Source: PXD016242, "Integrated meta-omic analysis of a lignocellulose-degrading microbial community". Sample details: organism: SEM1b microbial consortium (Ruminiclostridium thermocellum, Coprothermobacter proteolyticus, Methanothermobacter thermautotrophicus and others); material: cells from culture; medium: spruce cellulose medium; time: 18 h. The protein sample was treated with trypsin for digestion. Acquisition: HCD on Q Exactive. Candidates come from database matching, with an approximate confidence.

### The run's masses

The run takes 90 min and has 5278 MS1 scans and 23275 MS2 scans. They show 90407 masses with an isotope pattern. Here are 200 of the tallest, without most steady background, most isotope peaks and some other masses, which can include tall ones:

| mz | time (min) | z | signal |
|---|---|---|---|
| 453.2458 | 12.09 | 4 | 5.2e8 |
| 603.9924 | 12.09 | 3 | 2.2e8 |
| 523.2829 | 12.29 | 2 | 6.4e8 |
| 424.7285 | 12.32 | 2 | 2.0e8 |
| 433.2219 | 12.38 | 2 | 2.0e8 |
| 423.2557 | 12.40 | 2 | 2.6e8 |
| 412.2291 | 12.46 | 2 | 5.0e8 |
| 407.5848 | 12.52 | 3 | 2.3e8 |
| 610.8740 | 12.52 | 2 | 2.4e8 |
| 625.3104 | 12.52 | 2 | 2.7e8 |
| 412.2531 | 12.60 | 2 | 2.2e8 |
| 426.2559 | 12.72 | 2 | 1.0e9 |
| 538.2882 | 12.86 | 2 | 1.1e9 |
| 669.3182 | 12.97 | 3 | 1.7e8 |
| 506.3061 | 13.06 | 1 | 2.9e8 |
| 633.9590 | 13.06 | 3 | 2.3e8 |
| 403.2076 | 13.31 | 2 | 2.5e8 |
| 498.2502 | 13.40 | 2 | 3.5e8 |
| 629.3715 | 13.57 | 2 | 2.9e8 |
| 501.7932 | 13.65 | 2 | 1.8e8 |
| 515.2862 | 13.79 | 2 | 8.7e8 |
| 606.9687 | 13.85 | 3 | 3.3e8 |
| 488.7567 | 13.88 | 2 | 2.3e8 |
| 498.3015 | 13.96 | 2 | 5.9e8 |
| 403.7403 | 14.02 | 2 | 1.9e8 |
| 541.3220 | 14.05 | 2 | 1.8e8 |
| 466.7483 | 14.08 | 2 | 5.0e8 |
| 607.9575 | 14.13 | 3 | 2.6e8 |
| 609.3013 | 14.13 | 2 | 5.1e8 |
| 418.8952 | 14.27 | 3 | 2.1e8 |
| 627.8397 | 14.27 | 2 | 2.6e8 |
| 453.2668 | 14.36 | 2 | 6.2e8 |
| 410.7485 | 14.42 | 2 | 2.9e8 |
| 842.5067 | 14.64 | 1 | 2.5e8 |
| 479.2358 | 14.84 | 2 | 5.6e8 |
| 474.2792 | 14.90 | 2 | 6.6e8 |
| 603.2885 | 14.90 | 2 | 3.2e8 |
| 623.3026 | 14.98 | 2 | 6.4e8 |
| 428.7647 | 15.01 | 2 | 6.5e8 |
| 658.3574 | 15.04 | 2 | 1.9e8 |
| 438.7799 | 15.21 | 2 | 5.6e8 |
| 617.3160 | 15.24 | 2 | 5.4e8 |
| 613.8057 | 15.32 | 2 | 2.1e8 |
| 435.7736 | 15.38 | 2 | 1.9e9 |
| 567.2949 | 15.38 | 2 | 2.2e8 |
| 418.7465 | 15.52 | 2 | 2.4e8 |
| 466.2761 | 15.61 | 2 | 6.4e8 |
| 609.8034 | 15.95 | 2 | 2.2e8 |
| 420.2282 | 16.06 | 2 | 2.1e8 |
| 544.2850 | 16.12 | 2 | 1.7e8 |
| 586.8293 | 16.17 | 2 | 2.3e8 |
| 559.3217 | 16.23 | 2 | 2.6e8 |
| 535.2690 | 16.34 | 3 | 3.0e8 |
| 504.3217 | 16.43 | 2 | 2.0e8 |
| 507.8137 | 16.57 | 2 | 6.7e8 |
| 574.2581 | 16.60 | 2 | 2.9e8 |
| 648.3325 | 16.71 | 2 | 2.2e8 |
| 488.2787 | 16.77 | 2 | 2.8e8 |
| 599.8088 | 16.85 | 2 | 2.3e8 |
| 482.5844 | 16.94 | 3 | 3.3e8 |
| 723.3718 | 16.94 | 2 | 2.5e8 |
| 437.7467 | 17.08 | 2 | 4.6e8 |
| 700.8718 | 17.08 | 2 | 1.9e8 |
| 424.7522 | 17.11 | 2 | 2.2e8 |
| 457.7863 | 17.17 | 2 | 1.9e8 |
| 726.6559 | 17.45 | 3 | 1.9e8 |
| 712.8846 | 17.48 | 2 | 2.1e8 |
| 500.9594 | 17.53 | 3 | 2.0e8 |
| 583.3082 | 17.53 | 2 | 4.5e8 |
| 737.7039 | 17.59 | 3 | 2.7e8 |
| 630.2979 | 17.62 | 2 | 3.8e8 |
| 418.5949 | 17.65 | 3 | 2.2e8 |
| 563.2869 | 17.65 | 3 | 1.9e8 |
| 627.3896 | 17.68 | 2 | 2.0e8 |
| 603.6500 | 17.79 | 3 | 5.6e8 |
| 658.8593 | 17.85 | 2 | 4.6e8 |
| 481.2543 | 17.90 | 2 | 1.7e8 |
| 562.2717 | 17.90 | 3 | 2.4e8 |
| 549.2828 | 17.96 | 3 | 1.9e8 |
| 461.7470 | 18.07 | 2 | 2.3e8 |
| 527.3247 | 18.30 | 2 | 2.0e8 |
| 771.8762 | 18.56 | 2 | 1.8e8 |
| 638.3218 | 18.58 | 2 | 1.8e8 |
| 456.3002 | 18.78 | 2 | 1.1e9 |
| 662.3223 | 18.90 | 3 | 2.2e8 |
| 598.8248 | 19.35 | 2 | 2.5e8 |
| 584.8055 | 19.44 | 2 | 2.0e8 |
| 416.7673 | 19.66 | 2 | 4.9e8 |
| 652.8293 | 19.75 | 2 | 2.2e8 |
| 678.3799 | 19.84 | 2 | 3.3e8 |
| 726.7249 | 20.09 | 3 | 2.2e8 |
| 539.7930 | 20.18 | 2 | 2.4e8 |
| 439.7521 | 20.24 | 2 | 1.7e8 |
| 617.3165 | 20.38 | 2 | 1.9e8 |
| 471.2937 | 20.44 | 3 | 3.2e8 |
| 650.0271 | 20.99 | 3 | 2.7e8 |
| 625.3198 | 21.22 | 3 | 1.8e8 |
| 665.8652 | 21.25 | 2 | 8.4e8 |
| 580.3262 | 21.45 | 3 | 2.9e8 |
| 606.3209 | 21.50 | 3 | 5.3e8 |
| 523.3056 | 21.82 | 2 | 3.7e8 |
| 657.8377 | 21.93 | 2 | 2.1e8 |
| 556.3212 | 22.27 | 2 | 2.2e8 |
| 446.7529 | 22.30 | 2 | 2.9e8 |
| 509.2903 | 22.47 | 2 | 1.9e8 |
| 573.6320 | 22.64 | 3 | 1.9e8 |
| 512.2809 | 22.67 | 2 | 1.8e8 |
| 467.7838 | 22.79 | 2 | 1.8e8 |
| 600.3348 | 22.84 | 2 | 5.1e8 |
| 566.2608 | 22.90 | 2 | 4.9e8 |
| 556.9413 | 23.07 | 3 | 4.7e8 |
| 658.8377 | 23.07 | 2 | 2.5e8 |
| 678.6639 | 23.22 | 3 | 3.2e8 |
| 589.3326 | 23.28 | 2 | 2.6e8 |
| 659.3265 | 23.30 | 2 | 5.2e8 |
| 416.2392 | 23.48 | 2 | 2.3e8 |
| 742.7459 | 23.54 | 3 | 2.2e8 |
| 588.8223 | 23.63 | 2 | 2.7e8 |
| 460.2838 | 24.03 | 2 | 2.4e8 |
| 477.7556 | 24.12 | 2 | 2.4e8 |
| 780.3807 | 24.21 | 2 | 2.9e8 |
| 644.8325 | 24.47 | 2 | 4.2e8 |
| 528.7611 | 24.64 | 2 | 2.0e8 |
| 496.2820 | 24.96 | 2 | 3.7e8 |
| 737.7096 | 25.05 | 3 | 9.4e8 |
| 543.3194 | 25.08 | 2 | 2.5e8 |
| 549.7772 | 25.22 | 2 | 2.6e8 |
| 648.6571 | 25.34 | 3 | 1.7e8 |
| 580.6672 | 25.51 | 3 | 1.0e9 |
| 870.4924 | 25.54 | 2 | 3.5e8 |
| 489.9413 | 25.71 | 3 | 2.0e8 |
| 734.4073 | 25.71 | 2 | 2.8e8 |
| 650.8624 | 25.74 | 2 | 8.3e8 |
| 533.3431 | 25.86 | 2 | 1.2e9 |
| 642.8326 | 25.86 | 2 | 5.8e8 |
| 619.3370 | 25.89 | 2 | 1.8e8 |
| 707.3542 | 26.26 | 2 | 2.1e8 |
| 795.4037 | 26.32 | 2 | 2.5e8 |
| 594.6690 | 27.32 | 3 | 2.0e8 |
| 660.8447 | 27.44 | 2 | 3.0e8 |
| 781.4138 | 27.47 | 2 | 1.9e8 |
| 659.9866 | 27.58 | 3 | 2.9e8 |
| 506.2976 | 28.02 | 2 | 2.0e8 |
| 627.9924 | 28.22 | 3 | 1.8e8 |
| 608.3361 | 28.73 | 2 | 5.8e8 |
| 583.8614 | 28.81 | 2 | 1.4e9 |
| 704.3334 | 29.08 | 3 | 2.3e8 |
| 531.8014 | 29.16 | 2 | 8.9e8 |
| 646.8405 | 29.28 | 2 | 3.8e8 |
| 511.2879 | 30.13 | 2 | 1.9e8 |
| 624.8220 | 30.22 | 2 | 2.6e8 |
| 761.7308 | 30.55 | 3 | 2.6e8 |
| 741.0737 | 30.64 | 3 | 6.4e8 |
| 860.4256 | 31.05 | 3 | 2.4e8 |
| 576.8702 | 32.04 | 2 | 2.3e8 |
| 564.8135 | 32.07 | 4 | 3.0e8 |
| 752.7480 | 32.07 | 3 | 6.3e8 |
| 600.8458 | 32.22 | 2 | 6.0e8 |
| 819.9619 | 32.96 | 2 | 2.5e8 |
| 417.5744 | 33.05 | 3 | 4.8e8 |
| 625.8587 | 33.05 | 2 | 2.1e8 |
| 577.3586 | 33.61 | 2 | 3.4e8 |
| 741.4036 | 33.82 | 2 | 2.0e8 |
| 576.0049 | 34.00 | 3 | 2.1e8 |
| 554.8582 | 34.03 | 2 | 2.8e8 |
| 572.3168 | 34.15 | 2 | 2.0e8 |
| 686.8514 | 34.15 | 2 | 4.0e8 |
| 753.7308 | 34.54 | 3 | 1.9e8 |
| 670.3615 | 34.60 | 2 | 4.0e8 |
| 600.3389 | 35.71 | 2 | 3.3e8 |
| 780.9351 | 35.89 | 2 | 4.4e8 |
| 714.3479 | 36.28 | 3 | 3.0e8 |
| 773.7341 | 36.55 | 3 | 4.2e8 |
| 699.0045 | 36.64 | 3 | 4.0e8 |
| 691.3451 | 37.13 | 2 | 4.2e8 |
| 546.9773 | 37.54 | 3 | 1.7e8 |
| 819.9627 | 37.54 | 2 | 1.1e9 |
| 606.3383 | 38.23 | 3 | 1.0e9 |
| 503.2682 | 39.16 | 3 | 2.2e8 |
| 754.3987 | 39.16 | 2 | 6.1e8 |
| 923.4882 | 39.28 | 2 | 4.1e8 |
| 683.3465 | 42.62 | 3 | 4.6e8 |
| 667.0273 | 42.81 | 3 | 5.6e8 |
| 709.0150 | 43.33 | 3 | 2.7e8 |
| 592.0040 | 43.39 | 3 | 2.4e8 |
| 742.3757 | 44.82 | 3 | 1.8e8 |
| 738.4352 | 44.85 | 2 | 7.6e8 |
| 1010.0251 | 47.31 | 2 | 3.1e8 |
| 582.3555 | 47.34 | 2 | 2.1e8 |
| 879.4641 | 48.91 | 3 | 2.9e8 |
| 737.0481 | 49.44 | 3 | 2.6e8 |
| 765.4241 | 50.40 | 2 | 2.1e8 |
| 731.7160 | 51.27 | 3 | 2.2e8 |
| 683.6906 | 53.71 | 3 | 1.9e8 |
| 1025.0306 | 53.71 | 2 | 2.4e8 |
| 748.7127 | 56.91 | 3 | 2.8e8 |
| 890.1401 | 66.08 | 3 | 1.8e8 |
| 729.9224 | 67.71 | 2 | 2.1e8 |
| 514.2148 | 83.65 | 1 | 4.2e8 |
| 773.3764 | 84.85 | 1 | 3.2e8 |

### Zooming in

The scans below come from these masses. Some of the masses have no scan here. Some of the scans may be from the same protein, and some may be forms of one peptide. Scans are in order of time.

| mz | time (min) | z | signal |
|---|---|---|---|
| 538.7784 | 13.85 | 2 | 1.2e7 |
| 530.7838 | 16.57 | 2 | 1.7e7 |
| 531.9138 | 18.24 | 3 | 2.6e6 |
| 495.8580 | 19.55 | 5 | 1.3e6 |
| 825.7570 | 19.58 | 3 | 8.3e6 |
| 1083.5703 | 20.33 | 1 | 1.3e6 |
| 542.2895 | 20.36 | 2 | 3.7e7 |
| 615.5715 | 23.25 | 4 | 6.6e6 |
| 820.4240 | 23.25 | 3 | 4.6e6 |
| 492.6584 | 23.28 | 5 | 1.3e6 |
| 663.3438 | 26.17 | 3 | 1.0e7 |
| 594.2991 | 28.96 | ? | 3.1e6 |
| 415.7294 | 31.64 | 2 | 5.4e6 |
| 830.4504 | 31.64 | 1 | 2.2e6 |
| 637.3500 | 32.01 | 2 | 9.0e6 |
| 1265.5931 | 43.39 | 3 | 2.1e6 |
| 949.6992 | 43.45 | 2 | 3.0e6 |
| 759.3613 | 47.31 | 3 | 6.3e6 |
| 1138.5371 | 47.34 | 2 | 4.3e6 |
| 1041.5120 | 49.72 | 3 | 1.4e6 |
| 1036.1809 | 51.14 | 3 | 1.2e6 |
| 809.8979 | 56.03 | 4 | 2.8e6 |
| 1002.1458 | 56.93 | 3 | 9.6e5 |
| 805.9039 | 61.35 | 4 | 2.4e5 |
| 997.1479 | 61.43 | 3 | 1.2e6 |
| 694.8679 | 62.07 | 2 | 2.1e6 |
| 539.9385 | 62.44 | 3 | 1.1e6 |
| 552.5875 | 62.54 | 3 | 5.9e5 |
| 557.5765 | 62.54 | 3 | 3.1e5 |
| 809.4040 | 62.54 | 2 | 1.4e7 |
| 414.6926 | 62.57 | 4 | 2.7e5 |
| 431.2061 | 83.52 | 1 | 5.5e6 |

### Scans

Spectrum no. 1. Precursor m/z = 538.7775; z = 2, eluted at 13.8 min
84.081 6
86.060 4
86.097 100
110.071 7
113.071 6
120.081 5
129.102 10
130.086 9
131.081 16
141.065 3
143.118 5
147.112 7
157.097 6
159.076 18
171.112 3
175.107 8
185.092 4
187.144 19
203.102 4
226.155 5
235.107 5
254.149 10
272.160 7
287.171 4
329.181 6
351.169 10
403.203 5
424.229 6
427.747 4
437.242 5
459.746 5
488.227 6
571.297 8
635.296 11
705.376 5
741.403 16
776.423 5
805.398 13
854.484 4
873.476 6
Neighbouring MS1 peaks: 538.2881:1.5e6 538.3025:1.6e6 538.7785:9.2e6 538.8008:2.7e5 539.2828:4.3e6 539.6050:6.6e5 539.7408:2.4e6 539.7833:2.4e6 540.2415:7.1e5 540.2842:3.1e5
Assignment: GTLGIFHGM[Oxidation]K 90%
Protein: Tryptophan synthase beta chain (trpB, A3DFB4, Acetivibrio thermocellus)
Interpreted peaks: 86.097 (imm L/I); 159.076 (b_2); 741.403 (y_7-CH4SO); 131.081 (a_2); 805.398 (y_7); 635.296 (y_5); 254.149 (b_3-H2O); 129.102 (y_1-H2O); 351.169 (y_3); 130.086 (y_1-NH3); 571.297 (y_5-CH4SO); 147.112 (y_1); 110.071 (imm H); 272.160 (b_3); 488.227 (y_4); 84.081 (imm K-NH3); 424.229 (y_4-CH4SO); 329.181 (b_4); 459.746 (y_8++); 403.203 (y_7++); 120.081 (imm F); 143.118 (int LG-CO); 854.484 (y_8-CH4SO); 287.171 (y_3-CH4SO); 427.747 (y_8-CH4SO++); 141.065 (b_2-H2O); 171.112 (int LG)

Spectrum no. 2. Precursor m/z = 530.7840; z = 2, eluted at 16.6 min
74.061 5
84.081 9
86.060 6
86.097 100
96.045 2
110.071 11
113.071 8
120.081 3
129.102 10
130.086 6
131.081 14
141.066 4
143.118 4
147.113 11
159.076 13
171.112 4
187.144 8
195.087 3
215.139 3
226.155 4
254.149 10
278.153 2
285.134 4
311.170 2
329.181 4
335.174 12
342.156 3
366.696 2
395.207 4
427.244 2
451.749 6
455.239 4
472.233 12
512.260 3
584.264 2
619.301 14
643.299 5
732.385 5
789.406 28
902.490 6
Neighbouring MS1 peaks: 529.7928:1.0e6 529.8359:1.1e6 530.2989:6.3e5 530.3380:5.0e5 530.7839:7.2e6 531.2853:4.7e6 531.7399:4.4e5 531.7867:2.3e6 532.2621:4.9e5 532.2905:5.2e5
Relative to scan 1, this peptide measures about 15.99 Da lighter. Shared peaks include that scan's b_2, b_4 and y_1. Moved by the same mass, divided by the ion's charge: scan 1's y_3 to 335.174, y_4 to 472.233, y_5 to 619.301, y_7 to 789.406, y_7++ to 395.207.
Assignment: GTLGIFHGMK 99%
Protein: Tryptophan synthase beta chain (trpB, A3DFB4, Acetivibrio thermocellus)
Interpreted peaks: 86.097 (imm L/I); 789.406 (y_7); 131.081 (a_2); 619.301 (y_5); 159.076 (b_2); 335.174 (y_3); 472.233 (y_4); 147.113 (y_1); 110.071 (imm H); 254.149 (b_3-H2O); 129.102 (y_1-H2O); 84.081 (imm K-NH3); 187.144 (int TL-CO); 130.086 (y_1-NH3); 902.490 (y_8); 451.749 (y_8++); 74.061 (imm T); 732.385 (y_6); 329.181 (b_4); 143.118 (int LG-CO); 455.239 (int GIFH); 141.066 (b_2-H2O); 285.134 (int FH); 395.207 (y_7++); 171.112 (int LG); 120.081 (imm F); 195.087 (int HG); 342.156 (int FHG); 215.139 (int TL); 311.170 (b_4-H2O); 366.696 (y_6++); 278.153 (y_2)

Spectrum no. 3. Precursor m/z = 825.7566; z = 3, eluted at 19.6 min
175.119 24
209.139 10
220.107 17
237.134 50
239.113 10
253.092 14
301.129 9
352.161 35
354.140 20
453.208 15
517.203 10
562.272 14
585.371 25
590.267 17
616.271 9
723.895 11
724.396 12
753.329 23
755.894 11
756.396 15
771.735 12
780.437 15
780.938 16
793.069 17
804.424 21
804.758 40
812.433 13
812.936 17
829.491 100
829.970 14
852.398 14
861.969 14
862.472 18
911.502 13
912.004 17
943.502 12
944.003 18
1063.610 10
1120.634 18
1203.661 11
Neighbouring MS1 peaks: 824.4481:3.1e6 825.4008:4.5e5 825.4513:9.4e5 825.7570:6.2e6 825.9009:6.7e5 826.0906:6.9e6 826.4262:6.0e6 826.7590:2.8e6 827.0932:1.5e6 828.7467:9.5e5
Assignment: VHDTHYVLGSVM[Oxidation]GPHPFPTIVR 99%
Protein: Tryptophan synthase beta chain (trpB, A3DFB4, Acetivibrio thermocellus)
Interpreted peaks: 829.491 (y_7); 237.134 (b_2); 804.758 (p-CH4SO+++ M+1); 352.161 (b_3); 585.371 (y_5); 175.119 (y_1); 753.329 (b_6); 804.424 (p-CH4SO+++); 354.140 (int HDT); 944.003 (y_17++ M+1); 862.472 (y_16++ M+1); 590.267 (b_5); 912.004 (y_17-CH4SO++ M+1); 812.936 (y_15++ M+1); 780.938 (y_15-CH4SO++ M+1); 453.208 (b_4); 780.437 (y_15-CH4SO++); 756.396 (y_14++ M+1); 829.970 (y_16-CH4SO++); 852.398 (b_7); 861.969 (y_16++); 253.092 (int HD); 562.272 (a_5); 812.433 (y_15++); 911.502 (y_17-CH4SO++); 943.502 (y_17++); 724.396 (y_14-CH4SO++ M+1); 755.894 (y_14++); 723.895 (y_14-CH4SO++); 1203.661 (y_11-CH4SO); 209.139 (a_2); 1063.610 (y_9); 239.113 (int TH); 517.203 (int DTHY); 301.129 (int HY)

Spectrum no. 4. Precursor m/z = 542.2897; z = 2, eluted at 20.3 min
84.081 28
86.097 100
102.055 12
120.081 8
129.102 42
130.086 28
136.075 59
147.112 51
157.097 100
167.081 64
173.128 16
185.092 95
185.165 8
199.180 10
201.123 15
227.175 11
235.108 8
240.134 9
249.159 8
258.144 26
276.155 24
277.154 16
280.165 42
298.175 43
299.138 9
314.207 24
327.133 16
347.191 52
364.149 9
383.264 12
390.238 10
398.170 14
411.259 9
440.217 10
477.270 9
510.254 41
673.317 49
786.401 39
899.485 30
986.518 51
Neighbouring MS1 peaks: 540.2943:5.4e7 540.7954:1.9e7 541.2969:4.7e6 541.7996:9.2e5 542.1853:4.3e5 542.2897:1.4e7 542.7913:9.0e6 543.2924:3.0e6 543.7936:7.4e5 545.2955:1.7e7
Assignment: PSLLYYAEK 99%
Protein: Tryptophan synthase beta chain (trpB, A3DFB4, Acetivibrio thermocellus)
Interpreted peaks: 86.097 (imm L/I); 157.097 (a_2); 185.092 (b_2); 167.081 (b_2-H2O); 136.075 (imm Y); 347.191 (y_3); 986.518 (y_8); 147.112 (y_1); 673.317 (y_5); 298.175 (b_3); 129.102 (y_1-H2O); 280.165 (b_3-H2O); 510.254 (y_4); 786.401 (y_6); 899.485 (y_7); 84.081 (imm K-NH3); 130.086 (y_1-NH3); 258.144 (y_2-H2O); 314.207 (int SLL); 276.155 (y_2); 327.133 (int YY); 277.154 (int LY); 173.128 (int SL-CO); 201.123 (int SL); 398.170 (int YYA); 102.055 (imm E); 383.264 (a_4); 227.175 (int LL); 199.180 (int LL-CO); 440.217 (int LYY); 390.238 (int LLY); 411.259 (b_4); 299.138 (int YY-CO); 364.149 (int YAE); 477.270 (int SLLY); 249.159 (int LY-CO); 235.108 (int YA)

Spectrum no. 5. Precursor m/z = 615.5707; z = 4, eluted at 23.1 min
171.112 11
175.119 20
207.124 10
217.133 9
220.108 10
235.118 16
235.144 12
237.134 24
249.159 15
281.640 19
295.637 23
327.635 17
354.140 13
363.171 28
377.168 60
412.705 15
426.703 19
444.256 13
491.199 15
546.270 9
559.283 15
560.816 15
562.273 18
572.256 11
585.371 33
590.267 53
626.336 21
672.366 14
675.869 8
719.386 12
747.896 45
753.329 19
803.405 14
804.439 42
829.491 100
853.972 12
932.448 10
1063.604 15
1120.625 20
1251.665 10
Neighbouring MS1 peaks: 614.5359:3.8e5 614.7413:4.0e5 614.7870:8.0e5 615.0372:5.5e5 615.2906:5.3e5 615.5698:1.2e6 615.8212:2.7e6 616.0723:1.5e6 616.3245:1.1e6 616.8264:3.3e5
Relative to scan 3, the neutral mass is about 15.99 Da lighter. Shared peaks include that scan's b_2, b_5, b_6, y_1, y_5, y_7 and y_9. Shifted by that mass, divided by the ion's charge: that scan's y_14++ to 747.896, y_15++ to 804.439, y_16++ to 853.972.
Assignment: VHDTHYVLGSVMGPHPFPTIVR 99%
Protein: Tryptophan synthase beta chain (trpB, A3DFB4, Acetivibrio thermocellus)
Interpreted peaks: 829.491 (y_7); 377.168 (b_6++); 590.267 (b_5); 747.896 (y_14++); 804.439 (y_15++); 585.371 (y_5); 237.134 (b_2); 295.637 (b_5++); 626.336 (y_11++); 1120.625 (y_10); 175.119 (y_1); 426.703 (b_7++); 753.329 (b_6); 562.273 (a_5); 235.118 (int PH); 560.816 (y_10++); 1063.604 (y_9); 491.199 (int HDTH); 354.140 (int HDT); 719.386 (y_13++); 853.972 (y_16++); 572.256 (b_5-H2O); 171.112 (int LG); 207.124 (int PH-CO); 1251.665 (y_11); 546.270 (b_10-H2O++); 675.869 (y_12++)

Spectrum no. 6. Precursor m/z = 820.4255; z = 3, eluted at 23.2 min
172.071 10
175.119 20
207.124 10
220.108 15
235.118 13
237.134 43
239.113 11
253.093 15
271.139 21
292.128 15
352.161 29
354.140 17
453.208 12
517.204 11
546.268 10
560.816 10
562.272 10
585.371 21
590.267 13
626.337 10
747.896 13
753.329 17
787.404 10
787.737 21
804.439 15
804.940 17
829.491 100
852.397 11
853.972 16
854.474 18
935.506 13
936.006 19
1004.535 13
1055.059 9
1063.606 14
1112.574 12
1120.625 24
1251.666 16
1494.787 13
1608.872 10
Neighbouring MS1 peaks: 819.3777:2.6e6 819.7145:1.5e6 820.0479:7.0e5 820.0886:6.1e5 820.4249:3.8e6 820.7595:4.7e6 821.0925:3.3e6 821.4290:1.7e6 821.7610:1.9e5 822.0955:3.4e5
Same neutral mass as scan 5, at another charge and at about the same time. Shared peaks include scan 5's y_9, y_10, y_10++, y_11, y_11++, y_14++, y_15++ and y_16++.
Assignment: VHDTHYVLGSVMGPHPFPTIVR 99%
Protein: Tryptophan synthase beta chain (trpB, A3DFB4, Acetivibrio thermocellus)
Interpreted peaks: 829.491 (y_7); 237.134 (b_2); 352.161 (b_3); 1120.625 (y_10); 585.371 (y_5); 787.737 (y_21+++ M+1); 175.119 (y_1); 936.006 (y_17++ M+1); 854.474 (y_16++ M+1); 804.940 (y_15++ M+1); 753.329 (b_6); 354.140 (int HDT); 1251.666 (y_11); 853.972 (y_16++); 804.439 (y_15++); 253.093 (int HD); 1063.606 (y_9); 935.506 (y_17++); 590.267 (b_5); 747.896 (y_14++); 235.118 (int PH); 1494.787 (y_14); 453.208 (b_4); 517.204 (int DTHY); 852.397 (b_7); 239.113 (int TH); 560.816 (y_10++); 546.268 (b_10-H2O++); 562.272 (a_5); 787.404 (y_21+++); 207.124 (int PH-CO); 626.337 (y_11++)

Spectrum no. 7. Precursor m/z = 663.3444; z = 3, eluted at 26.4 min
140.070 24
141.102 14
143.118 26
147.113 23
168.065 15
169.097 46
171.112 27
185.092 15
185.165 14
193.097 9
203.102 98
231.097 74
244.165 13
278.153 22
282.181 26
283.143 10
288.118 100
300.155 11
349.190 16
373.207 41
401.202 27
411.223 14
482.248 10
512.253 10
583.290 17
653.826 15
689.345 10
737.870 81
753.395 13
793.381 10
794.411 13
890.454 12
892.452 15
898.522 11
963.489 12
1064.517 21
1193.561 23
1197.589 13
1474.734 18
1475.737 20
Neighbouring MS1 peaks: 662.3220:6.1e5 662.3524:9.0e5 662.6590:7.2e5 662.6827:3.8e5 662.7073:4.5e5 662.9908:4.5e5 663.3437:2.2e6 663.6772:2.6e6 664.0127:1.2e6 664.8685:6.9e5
Assignment: TEGIIPAIESSHAVAYAMK 99%
Protein: Tryptophan synthase beta chain (trpB, A3DFB4, Acetivibrio thermocellus)
Interpreted peaks: 288.118 (b_3); 203.102 (a_2); 737.870 (y_14++); 231.097 (b_2); 169.097 (int PA); 373.207 (a_4); 171.112 (int GI); 401.202 (b_4); 143.118 (int GI-CO); 282.181 (int IPA); 1193.561 (y_11); 147.113 (y_1); 278.153 (y_2); 1064.517 (y_10); 1475.737 (y_14 M+1); 1474.734 (y_14); 583.290 (y_5); 349.190 (y_3); 141.102 (int PA-CO); 411.223 (int PAIE); 794.411 (y_15++); 753.395 (y_7); 890.454 (y_8); 300.155 (int EGI); 512.253 (y_4); 689.345 (y_13++)

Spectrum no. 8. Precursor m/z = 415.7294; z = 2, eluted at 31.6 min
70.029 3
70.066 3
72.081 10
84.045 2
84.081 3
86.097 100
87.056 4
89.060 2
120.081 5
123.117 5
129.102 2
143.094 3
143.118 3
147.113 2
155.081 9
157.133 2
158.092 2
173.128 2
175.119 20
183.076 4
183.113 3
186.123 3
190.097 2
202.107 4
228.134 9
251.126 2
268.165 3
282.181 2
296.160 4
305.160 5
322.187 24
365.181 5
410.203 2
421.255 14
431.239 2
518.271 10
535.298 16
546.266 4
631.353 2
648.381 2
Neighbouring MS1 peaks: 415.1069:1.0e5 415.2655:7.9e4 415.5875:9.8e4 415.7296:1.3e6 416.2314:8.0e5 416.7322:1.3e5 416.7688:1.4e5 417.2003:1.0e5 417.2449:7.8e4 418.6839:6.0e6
Assignment: [Gln->pyro-Glu]-QALNVFR 99%
Protein: Tryptophan synthase beta chain (trpB, A3DFB4, Acetivibrio thermocellus)
Interpreted peaks: 86.097 (imm L/I); 322.187 (y_2); 175.119 (y_1); 535.298 (y_4); 421.255 (y_3); 518.271 (y_4-NH3); 72.081 (imm V); 155.081 (a_2); 228.134 (int LN); 120.081 (imm F); 305.160 (y_2-NH3); 296.160 (b_3); 183.076 (b_2); 87.056 (imm N); 268.165 (a_3); 158.092 (y_1-NH3); 84.045 (a_1); 410.203 (b_4); 631.353 (y_5-NH3); 648.381 (y_5)

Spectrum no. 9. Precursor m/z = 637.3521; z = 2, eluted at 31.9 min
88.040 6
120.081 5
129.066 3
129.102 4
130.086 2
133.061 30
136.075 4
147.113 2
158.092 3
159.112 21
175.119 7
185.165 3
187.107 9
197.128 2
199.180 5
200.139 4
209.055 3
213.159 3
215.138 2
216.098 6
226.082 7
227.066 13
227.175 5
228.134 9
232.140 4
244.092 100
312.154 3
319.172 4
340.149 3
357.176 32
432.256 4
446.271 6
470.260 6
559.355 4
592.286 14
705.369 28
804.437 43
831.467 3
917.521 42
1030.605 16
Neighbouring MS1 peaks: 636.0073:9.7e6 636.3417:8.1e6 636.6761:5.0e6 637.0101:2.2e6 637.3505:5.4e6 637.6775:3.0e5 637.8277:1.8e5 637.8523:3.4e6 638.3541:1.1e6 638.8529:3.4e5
Assignment: DQIIVIC[Carbamidomethyl]LSGR 99%
Protein: Tryptophan synthase beta chain (trpB, A3DFB4, Acetivibrio thermocellus)
Interpreted peaks: 244.092 (b_2); 804.437 (y_7); 917.521 (y_8); 357.176 (b_3); 705.369 (y_6); 1030.605 (y_9); 592.286 (y_5); 227.066 (b_2-NH3); 175.119 (y_1); 226.082 (b_2-H2O); 88.040 (a_1); 470.260 (b_4); 216.098 (a_2); 227.175 (int II); 199.180 (int II-CO); 319.172 (y_3); 232.140 (y_2); 432.256 (y_4); 213.159 (int IV); 340.149 (b_3-NH3); 158.092 (y_1-NH3); 185.165 (int IV-CO)

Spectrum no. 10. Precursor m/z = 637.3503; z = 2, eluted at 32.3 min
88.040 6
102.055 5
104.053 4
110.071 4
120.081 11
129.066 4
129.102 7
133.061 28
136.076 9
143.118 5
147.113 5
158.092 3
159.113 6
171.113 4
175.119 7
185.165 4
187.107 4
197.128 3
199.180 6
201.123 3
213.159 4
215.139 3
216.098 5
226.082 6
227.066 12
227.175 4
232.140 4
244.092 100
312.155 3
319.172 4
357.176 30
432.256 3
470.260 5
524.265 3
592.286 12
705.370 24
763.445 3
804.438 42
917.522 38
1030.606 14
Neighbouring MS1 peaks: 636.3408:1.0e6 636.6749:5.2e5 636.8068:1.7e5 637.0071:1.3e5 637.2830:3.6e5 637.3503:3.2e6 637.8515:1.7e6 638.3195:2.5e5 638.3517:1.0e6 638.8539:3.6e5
The same precursor as scan 9 and at about the same time. Recurring here: that scan's y_2, y_3, y_4, y_5, y_6, y_7, y_8 and y_9.
Assignment: DQIIVIC[Carbamidomethyl]LSGR 99%
Protein: Tryptophan synthase beta chain (trpB, A3DFB4, Acetivibrio thermocellus)
Interpreted peaks: 244.092 (b_2); 804.438 (y_7); 917.522 (y_8); 357.176 (b_3); 705.370 (y_6); 1030.606 (y_9); 592.286 (y_5); 227.066 (b_2-NH3); 175.119 (y_1); 226.082 (b_2-H2O); 88.040 (a_1); 199.180 (int II-CO); 216.098 (a_2); 470.260 (b_4); 227.175 (int II); 232.140 (y_2); 319.172 (y_3); 185.165 (int IV-CO); 213.159 (int IV); 432.256 (y_4); 201.123 (int LS); 158.092 (y_1-NH3)

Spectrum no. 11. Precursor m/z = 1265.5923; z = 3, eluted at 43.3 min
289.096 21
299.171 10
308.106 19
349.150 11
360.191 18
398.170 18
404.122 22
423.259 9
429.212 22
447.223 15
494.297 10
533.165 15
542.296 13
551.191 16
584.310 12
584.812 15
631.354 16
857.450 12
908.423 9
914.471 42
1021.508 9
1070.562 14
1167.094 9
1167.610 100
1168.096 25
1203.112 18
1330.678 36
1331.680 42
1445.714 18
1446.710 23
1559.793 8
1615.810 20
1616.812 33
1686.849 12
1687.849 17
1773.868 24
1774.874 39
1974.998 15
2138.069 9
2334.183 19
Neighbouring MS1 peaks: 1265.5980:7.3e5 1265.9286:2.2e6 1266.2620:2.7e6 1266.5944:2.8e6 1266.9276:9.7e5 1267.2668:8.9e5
Assignment: SYFC[Carbamidomethyl]QDEYGQIAPVYSISAGLDYPGVGPEHAYLK 90%
Protein: Tryptophan synthase beta chain (trpB, A3DFB4, Acetivibrio thermocellus)
Interpreted peaks: 1167.610 (y_11); 1331.680 (y_12 M+1); 914.471 (y_8); 1774.874 (y_17 M+1); 1330.678 (y_12); 1616.812 (y_15 M+1); 1773.868 (y_17); 1446.710 (y_13 M+1); 404.122 (int C[Carbamidomethyl]QD); 289.096 (int C[Carbamidomethyl]Q); 1615.810 (y_15); 308.106 (int FC[Carbamidomethyl]); 398.170 (b_3); 360.191 (int PVY); 1445.714 (y_13); 1687.849 (y_16 M+1); 631.354 (y_5); 551.191 (int FC[Carbamidomethyl]QD); 584.812 (y_11++ M+1); 447.223 (int PVYS); 533.165 (int C[Carbamidomethyl]QDE); 1070.562 (y_10); 584.310 (y_11++); 857.450 (y_7); 1686.849 (y_16); 349.150 (int YGQ); 299.171 (int GQI); 494.297 (y_4); 423.259 (y_3); 1167.094 (y_22++)

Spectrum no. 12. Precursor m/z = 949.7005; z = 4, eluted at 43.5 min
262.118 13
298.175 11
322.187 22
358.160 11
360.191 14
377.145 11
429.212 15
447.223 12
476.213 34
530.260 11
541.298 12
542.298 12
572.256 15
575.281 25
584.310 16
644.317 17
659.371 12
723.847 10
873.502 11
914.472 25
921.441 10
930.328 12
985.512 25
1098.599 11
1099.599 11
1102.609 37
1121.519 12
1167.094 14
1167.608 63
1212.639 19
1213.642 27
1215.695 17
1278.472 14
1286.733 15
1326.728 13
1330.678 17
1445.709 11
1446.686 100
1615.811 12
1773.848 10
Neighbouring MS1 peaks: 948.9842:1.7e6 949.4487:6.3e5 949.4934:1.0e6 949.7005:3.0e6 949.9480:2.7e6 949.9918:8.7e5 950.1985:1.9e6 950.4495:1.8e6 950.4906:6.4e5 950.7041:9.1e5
Assignment: SYFC[Carbamidomethyl]QDEYGQIAPVYSISAGLDYPGVGPEHAYLK isolated at M+1 90%
Protein: Tryptophan synthase beta chain (trpB, A3DFB4, Acetivibrio thermocellus)
Interpreted peaks: 1167.608 (y_11); 914.472 (y_8); 1330.678 (y_12); 584.310 (y_11++); 360.191 (int PVY); 1278.472 (b_10); 1167.094 (y_22++); 1615.811 (y_15); 447.223 (int PVYS); 930.328 (b_7); 1445.709 (y_13)

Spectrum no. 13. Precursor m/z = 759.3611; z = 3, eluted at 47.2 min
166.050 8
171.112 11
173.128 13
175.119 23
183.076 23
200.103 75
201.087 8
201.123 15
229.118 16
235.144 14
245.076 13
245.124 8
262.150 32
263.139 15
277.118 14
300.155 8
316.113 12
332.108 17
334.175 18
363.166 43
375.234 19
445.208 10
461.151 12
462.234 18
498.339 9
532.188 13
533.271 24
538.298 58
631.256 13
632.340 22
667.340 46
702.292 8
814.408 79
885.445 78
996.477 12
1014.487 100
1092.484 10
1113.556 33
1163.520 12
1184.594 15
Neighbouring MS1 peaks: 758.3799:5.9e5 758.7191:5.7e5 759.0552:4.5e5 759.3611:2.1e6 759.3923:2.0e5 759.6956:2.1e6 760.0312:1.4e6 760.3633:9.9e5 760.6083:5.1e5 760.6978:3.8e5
Assignment: AQYVAVTDDEAVEAFEYLSR 99%
Protein: Tryptophan synthase beta chain (trpB, A3DFB4, Acetivibrio thermocellus)
Interpreted peaks: 1014.487 (y_8); 814.408 (y_6); 885.445 (y_7); 200.103 (b_2); 538.298 (y_4); 667.340 (y_5); 363.166 (b_3); 1113.556 (y_9); 262.150 (y_2); 533.271 (b_5); 183.076 (b_2-NH3); 175.119 (y_1); 632.340 (b_6); 375.234 (y_3); 462.234 (b_4); 334.175 (y_5++); 332.108 (int TDD); 229.118 (int VE); 1184.594 (y_10); 201.123 (int VT); 263.139 (int YV); 277.118 (int FE); 235.144 (int YV-CO); 173.128 (int VT-CO); 245.076 (int DE); 316.113 (int DEA); 996.477 (y_8-H2O); 1163.520 (b_11); 461.151 (int TDDE); 171.112 (int VA); 1092.484 (b_10); 445.208 (b_4-NH3); 300.155 (int EAV); 201.087 (int EA); 245.124 (y_2-NH3)

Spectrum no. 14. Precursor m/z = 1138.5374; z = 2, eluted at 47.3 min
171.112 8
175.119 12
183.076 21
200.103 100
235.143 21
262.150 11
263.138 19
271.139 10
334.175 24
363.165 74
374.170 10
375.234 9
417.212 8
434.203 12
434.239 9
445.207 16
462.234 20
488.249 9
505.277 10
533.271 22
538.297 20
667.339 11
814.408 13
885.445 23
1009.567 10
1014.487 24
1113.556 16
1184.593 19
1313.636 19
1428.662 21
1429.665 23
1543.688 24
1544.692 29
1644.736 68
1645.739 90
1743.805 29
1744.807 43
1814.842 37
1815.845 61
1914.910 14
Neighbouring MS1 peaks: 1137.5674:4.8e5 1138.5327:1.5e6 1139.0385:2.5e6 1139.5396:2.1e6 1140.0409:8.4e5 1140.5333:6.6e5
The same neutral mass as scan 13, at another charge and at about the same time. Recurring here: that scan's y_3, y_4, y_5, y_6, y_7, y_8, y_9 and y_10.
Assignment: AQYVAVTDDEAVEAFEYLSR 99%
Protein: Tryptophan synthase beta chain (trpB, A3DFB4, Acetivibrio thermocellus)
Interpreted peaks: 200.103 (b_2); 1645.739 (y_14 M+1); 363.165 (b_3); 1644.736 (y_14); 1815.845 (y_16 M+1); 1744.807 (y_15 M+1); 1814.842 (y_16); 1743.805 (y_15); 1544.692 (y_13 M+1); 334.175 (int YVA); 1543.688 (y_13); 1014.487 (y_8); 885.445 (y_7); 1429.665 (y_12 M+1); 533.271 (b_5); 183.076 (b_2-NH3); 1428.662 (y_12); 235.143 (int YV-CO); 462.234 (b_4); 538.297 (y_4); 1184.593 (y_10); 263.138 (int YV); 1313.636 (y_11); 1113.556 (y_9); 445.207 (b_4-NH3); 814.408 (y_6); 175.119 (y_1); 262.150 (y_2); 667.339 (y_5); 505.277 (a_5); 375.234 (y_3); 434.239 (a_4); 171.112 (int VA)

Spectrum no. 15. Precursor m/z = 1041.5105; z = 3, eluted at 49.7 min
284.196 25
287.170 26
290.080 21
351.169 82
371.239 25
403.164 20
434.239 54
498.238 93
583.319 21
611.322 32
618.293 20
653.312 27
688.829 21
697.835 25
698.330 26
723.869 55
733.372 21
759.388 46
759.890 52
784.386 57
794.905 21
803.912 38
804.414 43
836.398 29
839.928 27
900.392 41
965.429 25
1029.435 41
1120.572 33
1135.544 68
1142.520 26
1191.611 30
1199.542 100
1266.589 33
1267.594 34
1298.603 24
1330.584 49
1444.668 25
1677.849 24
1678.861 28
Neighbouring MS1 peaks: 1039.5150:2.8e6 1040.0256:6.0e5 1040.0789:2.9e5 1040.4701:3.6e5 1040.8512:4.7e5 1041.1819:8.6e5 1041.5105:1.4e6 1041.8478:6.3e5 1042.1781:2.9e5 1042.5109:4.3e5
Assignment: VIAETGAGQHGVATATAAALMGLEC[Carbamidomethyl]EIFM[Oxidation]GK isolated at M+2 90%
Protein: Tryptophan synthase beta chain (trpB, A3DFB4, Acetivibrio thermocellus)
Interpreted peaks: 1199.542 (y_10); 498.238 (y_4); 351.169 (y_3); 1135.544 (y_10-CH4SO); 723.869 (b_16-H2O++); 434.239 (y_4-CH4SO); 759.890 (b_17-H2O++ M+1); 1330.584 (y_11); 759.388 (b_17-H2O++); 804.414 (b_18++ M+1); 900.392 (y_7); 1029.435 (y_8); 803.912 (b_18++); 1267.594 (y_11-CH4SO M+1); 1266.589 (y_11-CH4SO); 1120.572 (b_12); 611.322 (y_5); 1191.611 (b_13); 836.398 (y_7-CH4SO); 1678.861 (b_19 M+1); 287.170 (y_3-CH4SO); 1142.520 (y_9); 284.196 (b_3); 1677.849 (b_19); 794.905 (b_18-H2O++); 290.080 (int EC[Carbamidomethyl]); 403.164 (int LEC[Carbamidomethyl])

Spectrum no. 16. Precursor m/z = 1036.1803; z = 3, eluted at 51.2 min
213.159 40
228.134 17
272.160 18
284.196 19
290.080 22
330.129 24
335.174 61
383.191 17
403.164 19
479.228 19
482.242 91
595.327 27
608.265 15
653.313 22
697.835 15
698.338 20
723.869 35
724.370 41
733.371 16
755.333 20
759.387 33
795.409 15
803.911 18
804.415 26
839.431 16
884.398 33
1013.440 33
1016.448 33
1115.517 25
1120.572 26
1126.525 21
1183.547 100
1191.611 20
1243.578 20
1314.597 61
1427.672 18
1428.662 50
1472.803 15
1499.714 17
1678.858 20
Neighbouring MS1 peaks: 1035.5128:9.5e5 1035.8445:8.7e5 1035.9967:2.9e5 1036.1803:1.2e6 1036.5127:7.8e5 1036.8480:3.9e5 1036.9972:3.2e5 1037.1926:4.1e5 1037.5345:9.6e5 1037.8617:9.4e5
Assignment: VIAETGAGQHGVATATAAALMGLEC[Carbamidomethyl]EIFMGK isolated at M+2 99%
Protein: Tryptophan synthase beta chain (trpB, A3DFB4, Acetivibrio thermocellus)
Interpreted peaks: 1183.547 (y_10); 482.242 (y_4); 335.174 (y_3); 1314.597 (y_11); 724.370 (y_6); 213.159 (b_2); 723.869 (b_16-H2O++); 884.398 (y_7); 1013.440 (y_8); 759.387 (b_17-H2O++); 595.327 (y_5); 804.415 (b_18++ M+1); 1120.572 (b_12); 290.080 (int EC[Carbamidomethyl]); 1126.525 (y_9); 1191.611 (b_13); 403.164 (int LEC[Carbamidomethyl]); 284.196 (b_3); 803.911 (b_18++); 1427.672 (y_12); 272.160 (int VAT); 228.134 (int GVA); 839.431 (b_19++)

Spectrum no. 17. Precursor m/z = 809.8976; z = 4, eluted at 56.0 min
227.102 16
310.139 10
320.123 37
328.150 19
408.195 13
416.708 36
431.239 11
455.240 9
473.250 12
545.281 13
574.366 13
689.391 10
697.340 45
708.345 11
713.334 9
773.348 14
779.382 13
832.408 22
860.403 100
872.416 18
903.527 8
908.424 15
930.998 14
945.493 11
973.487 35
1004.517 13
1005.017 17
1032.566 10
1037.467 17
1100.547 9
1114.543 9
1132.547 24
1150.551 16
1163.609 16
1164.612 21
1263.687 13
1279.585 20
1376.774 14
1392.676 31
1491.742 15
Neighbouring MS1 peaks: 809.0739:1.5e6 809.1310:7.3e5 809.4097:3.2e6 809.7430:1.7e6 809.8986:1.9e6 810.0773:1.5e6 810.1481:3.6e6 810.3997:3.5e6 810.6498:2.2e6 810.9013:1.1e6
Assignment: FGIHGGQYIPETLM[Oxidation]NAVIELEEAYNHFK 99%
Protein: Tryptophan synthase beta chain (trpB, A3DFB4, Acetivibrio thermocellus)
Interpreted peaks: 860.403 (b_8); 697.340 (b_7); 973.487 (b_9); 1392.676 (y_11); 1132.547 (y_19++); 832.408 (a_8); 1279.585 (y_10); 328.150 (int PET); 1037.467 (y_8); 1150.551 (y_9); 227.102 (int PE); 1491.742 (y_12); 908.424 (y_7); 779.382 (y_6); 545.281 (y_4); 708.345 (y_5); 945.493 (a_9); 431.239 (y_3); 310.139 (int PET-H2O); 455.240 (b_4); 1100.547 (b_20++)

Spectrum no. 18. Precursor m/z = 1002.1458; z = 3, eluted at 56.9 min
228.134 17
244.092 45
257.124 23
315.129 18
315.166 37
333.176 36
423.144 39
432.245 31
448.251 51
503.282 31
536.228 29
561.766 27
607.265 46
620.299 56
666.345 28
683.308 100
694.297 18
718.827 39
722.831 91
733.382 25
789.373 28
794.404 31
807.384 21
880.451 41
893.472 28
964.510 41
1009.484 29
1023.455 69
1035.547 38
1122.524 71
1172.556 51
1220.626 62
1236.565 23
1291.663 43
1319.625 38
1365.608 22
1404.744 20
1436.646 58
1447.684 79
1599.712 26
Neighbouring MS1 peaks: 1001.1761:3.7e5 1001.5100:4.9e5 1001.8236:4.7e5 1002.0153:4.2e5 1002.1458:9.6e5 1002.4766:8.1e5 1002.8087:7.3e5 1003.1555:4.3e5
Assignment: LPDVVM[Oxidation]AC[Carbamidomethyl]VGGGSNAIGAFYEFIGDSSVR 90%
Protein: Tryptophan synthase beta chain (trpB, A3DFB4, Acetivibrio thermocellus)
Interpreted peaks: 1447.684 (y_13); 620.299 (y_6); 448.251 (y_4); 880.451 (y_8); 1319.625 (y_11); 733.382 (y_7)

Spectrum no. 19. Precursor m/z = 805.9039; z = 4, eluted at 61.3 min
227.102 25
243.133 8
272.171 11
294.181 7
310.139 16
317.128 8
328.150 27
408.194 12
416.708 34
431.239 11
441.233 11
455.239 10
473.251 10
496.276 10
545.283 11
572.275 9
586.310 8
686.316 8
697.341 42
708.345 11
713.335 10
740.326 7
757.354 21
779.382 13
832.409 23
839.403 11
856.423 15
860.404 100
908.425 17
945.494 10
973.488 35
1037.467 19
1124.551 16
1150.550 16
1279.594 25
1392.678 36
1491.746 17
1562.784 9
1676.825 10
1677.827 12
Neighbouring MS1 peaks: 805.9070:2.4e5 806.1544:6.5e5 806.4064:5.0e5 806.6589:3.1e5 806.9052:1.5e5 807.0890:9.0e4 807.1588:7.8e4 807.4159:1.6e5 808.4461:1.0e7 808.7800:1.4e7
Against scan 17, the neutral mass is about 15.97 Da lighter. Recurring here: scan 17's y_5, y_6, y_7, y_8, y_9, y_10, y_11 and y_12. Moved by the same mass, divided by the ion's charge: scan 17's y_19++ to 1124.551.
Assignment: FGIHGGQYIPETLMNAVIELEEAYNHFK 99%
Protein: Tryptophan synthase beta chain (trpB, A3DFB4, Acetivibrio thermocellus)
Interpreted peaks: 860.404 (b_8); 697.341 (b_7); 1392.678 (y_11); 973.488 (b_9); 328.150 (int PET); 227.102 (int PE); 1279.594 (y_10); 832.409 (a_8); 1037.467 (y_8); 1491.746 (y_12); 908.425 (y_7); 1124.551 (y_19++); 1150.550 (y_9); 310.139 (int PET-H2O); 856.423 (b_16-H2O++); 779.382 (y_6); 1677.827 (y_14 M+1); 545.283 (y_4); 708.345 (y_5); 441.233 (int IPET); 431.239 (y_3); 1676.825 (y_14); 455.239 (b_4); 945.494 (a_9); 572.275 (int PETLM); 1562.784 (y_13); 686.316 (int PETLMN); 243.133 (int IE); 317.128 (int MNA); 294.181 (y_2)

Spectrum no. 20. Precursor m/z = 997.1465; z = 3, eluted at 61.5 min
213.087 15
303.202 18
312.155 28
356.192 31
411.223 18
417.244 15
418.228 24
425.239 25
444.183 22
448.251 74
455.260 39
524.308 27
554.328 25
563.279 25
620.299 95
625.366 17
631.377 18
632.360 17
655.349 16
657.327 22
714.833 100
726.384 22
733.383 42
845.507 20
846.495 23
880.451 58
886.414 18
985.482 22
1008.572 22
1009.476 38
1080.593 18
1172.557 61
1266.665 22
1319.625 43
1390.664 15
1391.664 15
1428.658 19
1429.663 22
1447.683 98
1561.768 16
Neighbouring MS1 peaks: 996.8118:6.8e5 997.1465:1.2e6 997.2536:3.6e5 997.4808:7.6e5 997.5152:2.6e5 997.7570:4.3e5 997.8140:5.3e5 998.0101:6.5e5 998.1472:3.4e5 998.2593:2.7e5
Assignment: LPDVVMAC[Carbamidomethyl]VGGGSNAIGAFYEFIGDSSVR isolated at M+1 99%
Protein: Tryptophan synthase beta chain (trpB, A3DFB4, Acetivibrio thermocellus)
Interpreted peaks: 1447.683 (y_13); 620.299 (y_6); 448.251 (y_4); 1172.557 (y_10); 880.451 (y_8); 1319.625 (y_11); 733.383 (y_7); 356.192 (int NAIG); 312.155 (int PDV); 524.308 (b_5); 563.279 (y_5); 425.239 (b_4); 726.384 (b_7); 1429.663 (y_13-H2O); 985.482 (b_9); 1428.658 (b_15); 886.414 (b_8); 411.223 (int PDVV); 655.349 (b_6); 1391.664 (y_12 M+1); 213.087 (int PD); 1390.664 (y_12)

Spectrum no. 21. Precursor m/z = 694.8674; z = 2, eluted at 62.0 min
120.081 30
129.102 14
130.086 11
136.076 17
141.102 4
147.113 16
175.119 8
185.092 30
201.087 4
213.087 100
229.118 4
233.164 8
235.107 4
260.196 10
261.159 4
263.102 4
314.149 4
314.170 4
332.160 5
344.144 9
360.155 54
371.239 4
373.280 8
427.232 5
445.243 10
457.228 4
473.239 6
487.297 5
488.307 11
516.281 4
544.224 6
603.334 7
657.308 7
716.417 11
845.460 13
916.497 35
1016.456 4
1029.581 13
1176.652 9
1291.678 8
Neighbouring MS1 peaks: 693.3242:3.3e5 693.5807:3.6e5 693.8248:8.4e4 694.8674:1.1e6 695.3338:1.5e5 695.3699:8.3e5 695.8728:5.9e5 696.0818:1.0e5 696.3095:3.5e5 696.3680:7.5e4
Assignment: PDFLAELDDLLK 99%
Protein: Tryptophan synthase beta chain (trpB, A3DFB4, Acetivibrio thermocellus)
Interpreted peaks: 213.087 (b_2); 360.155 (b_3); 916.497 (y_8); 120.081 (imm F); 185.092 (a_2); 147.113 (y_1); 129.102 (y_1-H2O); 1029.581 (y_9); 845.460 (y_7); 488.307 (y_4); 130.086 (y_1-NH3); 716.417 (y_6); 445.243 (a_4); 260.196 (y_2); 1176.652 (y_10); 344.144 (int LDD); 373.280 (y_3); 233.164 (int FL-CO); 1291.678 (y_11); 603.334 (y_5); 473.239 (b_4); 332.160 (a_3); 229.118 (int LD); 261.159 (int FL); 201.087 (int AE); 235.107 (int DF-CO); 263.102 (int DF); 314.170 (int LAE); 457.228 (int LDDL); 1016.456 (b_9)

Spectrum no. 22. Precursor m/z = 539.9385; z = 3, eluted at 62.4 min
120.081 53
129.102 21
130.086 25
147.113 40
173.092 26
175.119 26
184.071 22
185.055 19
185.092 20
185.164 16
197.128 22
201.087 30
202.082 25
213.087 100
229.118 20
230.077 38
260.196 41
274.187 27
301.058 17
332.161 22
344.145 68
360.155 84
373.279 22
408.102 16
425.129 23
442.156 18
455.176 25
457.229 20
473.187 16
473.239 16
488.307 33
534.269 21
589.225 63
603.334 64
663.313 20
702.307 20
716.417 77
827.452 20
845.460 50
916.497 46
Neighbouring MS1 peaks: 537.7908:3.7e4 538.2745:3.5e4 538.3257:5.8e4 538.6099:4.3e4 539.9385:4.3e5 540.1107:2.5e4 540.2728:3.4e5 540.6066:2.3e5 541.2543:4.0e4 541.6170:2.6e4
Against scan 21, this peptide measures about 229.07 Da heavier. The peaks in common include that scan's y_1, y_2, y_3, y_4, y_5, y_6, y_7 and y_8. Moved by the same mass: that scan's b_2 to 442.156 (b_4 here), b_3 to 589.225 (b_5 here), b_4 to 702.307 (b_6 here).
Assignment: NDPDFLAELDDLLK 99%
Protein: Tryptophan synthase beta chain (trpB, A3DFB4, Acetivibrio thermocellus)
Interpreted peaks: 213.087 (int DP); 360.155 (int PDF); 716.417 (y_6); 344.145 (int LDD); 603.334 (y_5); 589.225 (b_5); 120.081 (imm F); 845.460 (y_7); 916.497 (y_8); 260.196 (y_2); 147.113 (y_1); 230.077 (b_2); 488.307 (y_4); 201.087 (int AE); 173.092 (int AE-CO); 130.086 (y_1-NH3); 202.082 (a_2); 425.129 (b_4-NH3); 373.279 (y_3); 129.102 (y_1-H2O); 702.307 (b_6); 827.452 (y_7-H2O); 457.229 (int LDDL); 229.118 (int LD); 185.092 (int DP-CO); 442.156 (b_4); 473.187 (int ELDD); 473.239 (int PDFL)

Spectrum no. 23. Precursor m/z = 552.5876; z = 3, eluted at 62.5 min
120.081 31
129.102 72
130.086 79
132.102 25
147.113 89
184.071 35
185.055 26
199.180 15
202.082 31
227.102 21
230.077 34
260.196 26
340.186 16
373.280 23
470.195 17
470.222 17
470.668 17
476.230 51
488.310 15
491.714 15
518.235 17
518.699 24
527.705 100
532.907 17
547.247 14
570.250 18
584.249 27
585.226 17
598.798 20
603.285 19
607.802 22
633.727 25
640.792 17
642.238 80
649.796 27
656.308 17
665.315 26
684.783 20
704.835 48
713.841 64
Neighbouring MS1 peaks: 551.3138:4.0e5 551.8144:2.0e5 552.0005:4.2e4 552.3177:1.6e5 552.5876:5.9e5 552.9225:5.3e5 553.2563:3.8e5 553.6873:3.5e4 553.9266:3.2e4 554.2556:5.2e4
Relative to scan 22, the neutral mass is about 37.95 Da heavier. Recurring here: that scan's b_2, y_1, y_2, y_3 and y_4.
Assignment: NDPDFLAELDDLLK, carrying a calcium ion in place of two protons (+37.947 Da) at an undetermined site 90%
Protein: Tryptophan synthase beta chain (trpB, A3DFB4, Acetivibrio thermocellus)
Interpreted peaks: 147.113 (y_1); 130.086 (y_1-NH3); 129.102 (y_1-H2O); 713.841 (y_12++); 476.230 (y_12+++); 704.835 (y_12-H2O++); 230.077 (b_2); 120.081 (imm F); 202.082 (a_2); 665.315 (y_11++); 260.196 (y_2); 373.280 (y_3); 607.802 (y_10++); 598.798 (y_10-H2O++); 656.308 (y_11-H2O++); 488.310 (y_4)

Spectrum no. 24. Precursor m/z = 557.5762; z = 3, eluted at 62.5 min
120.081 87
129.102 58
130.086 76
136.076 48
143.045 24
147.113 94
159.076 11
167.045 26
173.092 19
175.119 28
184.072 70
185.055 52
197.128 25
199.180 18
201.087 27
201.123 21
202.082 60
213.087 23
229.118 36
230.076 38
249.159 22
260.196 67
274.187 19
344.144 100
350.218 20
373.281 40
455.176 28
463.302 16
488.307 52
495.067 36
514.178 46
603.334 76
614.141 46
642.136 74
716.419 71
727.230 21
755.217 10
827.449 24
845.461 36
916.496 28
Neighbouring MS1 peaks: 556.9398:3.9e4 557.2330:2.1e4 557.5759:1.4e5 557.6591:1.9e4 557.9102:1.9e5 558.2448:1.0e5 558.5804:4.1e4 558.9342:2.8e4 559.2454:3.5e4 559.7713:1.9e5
Compared with scan 22, the neutral mass is about 52.91 Da heavier. Recurring here: that scan's y_1, y_2, y_3, y_4, y_5, y_6, y_7 and y_8. Moved by the same mass: scan 22's b_4 to 495.067, b_5 to 642.136, b_6 to 755.217.
Assignment: NDPDFLAELDDLLK and an iron(III) ion in place of three protons (+52.911 Da), position not fixed by the fragments 90%
Protein: Tryptophan synthase beta chain (trpB, A3DFB4, Acetivibrio thermocellus)
Interpreted peaks: 344.144 (int LDD); 147.113 (y_1); 120.081 (imm F); 603.334 (y_5); 130.086 (y_1-NH3); 642.136 (b_5); 716.419 (y_6); 260.196 (y_2); 202.082 (a_2); 129.102 (y_1-H2O); 488.307 (y_4); 614.141 (a_5); 373.281 (y_3); 230.076 (b_2); 845.461 (y_7); 229.118 (int LD); 495.067 (b_4); 916.496 (y_8); 201.087 (int AE); 827.449 (y_7-H2O); 213.087 (int DP); 727.230 (a_6); 201.123 (int LD-CO); 173.092 (int AE-CO); 755.217 (b_6)

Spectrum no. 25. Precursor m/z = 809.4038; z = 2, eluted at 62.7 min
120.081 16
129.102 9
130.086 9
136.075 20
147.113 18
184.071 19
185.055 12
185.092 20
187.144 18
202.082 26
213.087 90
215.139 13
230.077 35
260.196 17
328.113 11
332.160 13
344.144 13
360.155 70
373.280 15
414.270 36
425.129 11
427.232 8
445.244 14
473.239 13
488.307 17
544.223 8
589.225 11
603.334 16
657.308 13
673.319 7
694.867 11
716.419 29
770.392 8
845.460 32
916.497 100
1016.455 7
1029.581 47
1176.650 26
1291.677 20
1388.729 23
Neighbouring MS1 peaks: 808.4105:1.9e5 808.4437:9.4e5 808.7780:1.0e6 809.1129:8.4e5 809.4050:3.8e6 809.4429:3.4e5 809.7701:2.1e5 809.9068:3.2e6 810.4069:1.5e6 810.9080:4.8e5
The same neutral mass as scan 22, in a different charge state and at about the same time. Recurring here: that scan's y_1, y_2, y_3, y_4, y_5, y_6, y_7 and y_8.
Assignment: NDPDFLAELDDLLK 99%
Protein: Tryptophan synthase beta chain (trpB, A3DFB4, Acetivibrio thermocellus)
Interpreted peaks: 916.497 (y_8); 213.087 (int DP); 360.155 (int PDF); 1029.581 (y_9); 230.077 (b_2); 845.460 (y_7); 716.419 (y_6); 202.082 (a_2); 1176.650 (y_10); 1388.729 (y_12); 185.092 (int DP-CO); 1291.677 (y_11); 147.113 (y_1); 488.307 (y_4); 260.196 (y_2); 603.334 (y_5); 120.081 (imm F); 373.280 (y_3); 344.144 (int LDD); 473.239 (int PDFL); 694.867 (y_12++); 589.225 (b_5); 328.113 (int DPD); 425.129 (b_4-NH3); 129.102 (y_1-H2O); 130.086 (y_1-NH3); 673.319 (int PDFLAE)

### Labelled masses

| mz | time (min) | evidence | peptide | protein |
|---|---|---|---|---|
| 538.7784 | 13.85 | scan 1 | GTLGIFHGM[Oxidation]K | trpB |
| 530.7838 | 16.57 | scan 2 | GTLGIFHGMK | trpB |
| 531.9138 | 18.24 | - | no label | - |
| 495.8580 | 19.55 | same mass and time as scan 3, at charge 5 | VHDTHYVLGSVM[Oxidation]GPHPFPTIVR | trpB |
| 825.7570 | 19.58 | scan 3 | VHDTHYVLGSVM[Oxidation]GPHPFPTIVR | trpB |
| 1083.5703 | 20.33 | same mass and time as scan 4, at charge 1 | PSLLYYAEK | trpB |
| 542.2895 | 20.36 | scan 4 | PSLLYYAEK | trpB |
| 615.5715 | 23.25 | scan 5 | VHDTHYVLGSVMGPHPFPTIVR | trpB |
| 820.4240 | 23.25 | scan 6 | VHDTHYVLGSVMGPHPFPTIVR | trpB |
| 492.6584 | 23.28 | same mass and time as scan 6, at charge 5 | VHDTHYVLGSVMGPHPFPTIVR | trpB |
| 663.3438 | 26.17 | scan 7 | TEGIIPAIESSHAVAYAMK | trpB |
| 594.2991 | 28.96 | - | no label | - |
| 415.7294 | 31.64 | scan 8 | [Gln->pyro-Glu]-QALNVFR | trpB |
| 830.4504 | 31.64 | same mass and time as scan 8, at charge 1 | [Gln->pyro-Glu]-QALNVFR | trpB |
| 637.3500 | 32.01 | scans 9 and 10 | DQIIVIC[Carbamidomethyl]LSGR | trpB |
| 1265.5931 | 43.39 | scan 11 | SYFC[Carbamidomethyl]QDEYGQIAPVYSISAGLDYPGVGPEHAYLK | trpB |
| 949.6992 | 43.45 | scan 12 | SYFC[Carbamidomethyl]QDEYGQIAPVYSISAGLDYPGVGPEHAYLK isolated at M+1 | trpB |
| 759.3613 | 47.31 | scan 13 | AQYVAVTDDEAVEAFEYLSR | trpB |
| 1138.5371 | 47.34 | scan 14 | AQYVAVTDDEAVEAFEYLSR | trpB |
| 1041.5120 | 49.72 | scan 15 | VIAETGAGQHGVATATAAALMGLEC[Carbamidomethyl]EIFM[Oxidation]GK isolated at M+2 | trpB |
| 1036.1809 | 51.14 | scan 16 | VIAETGAGQHGVATATAAALMGLEC[Carbamidomethyl]EIFMGK isolated at M+2 | trpB |
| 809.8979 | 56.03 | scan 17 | FGIHGGQYIPETLM[Oxidation]NAVIELEEAYNHFK | trpB |
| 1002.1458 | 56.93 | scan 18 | LPDVVM[Oxidation]AC[Carbamidomethyl]VGGGSNAIGAFYEFIGDSSVR | trpB |
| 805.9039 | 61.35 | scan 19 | FGIHGGQYIPETLMNAVIELEEAYNHFK | trpB |
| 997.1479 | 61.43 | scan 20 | LPDVVMAC[Carbamidomethyl]VGGGSNAIGAFYEFIGDSSVR isolated at M+1 | trpB |
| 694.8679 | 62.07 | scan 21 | PDFLAELDDLLK | trpB |
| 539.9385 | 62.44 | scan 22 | NDPDFLAELDDLLK | trpB |
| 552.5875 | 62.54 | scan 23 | NDPDFLAELDDLLK + a calcium ion in place of two protons (+37.947 Da) (site open) | trpB |
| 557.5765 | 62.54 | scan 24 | NDPDFLAELDDLLK with an iron(III) ion in place of three protons (+52.911 Da); the site is not settled | trpB |
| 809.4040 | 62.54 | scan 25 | NDPDFLAELDDLLK | trpB |
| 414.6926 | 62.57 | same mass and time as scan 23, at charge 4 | NDPDFLAELDDLLK and a calcium ion in place of two protons (+37.947 Da), position not fixed by the fragments | trpB |
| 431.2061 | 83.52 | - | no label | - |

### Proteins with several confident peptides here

- Scans 1, 2, 3, 4, 5, 6, 7, 8, 9, 10, 11, 12, 13, 14, 15, 16, 17, 18, 19, 20, 21, 22, 23, 24 and 25: 13 peptides of Tryptophan synthase beta chain (trpB, A3DFB4, Acetivibrio thermocellus). These scans cover residues 6-47, 53-61, 104-134, 140-146, 179-200, 221-249, 272-315, 320-358 and 366-376 of its 394 residues.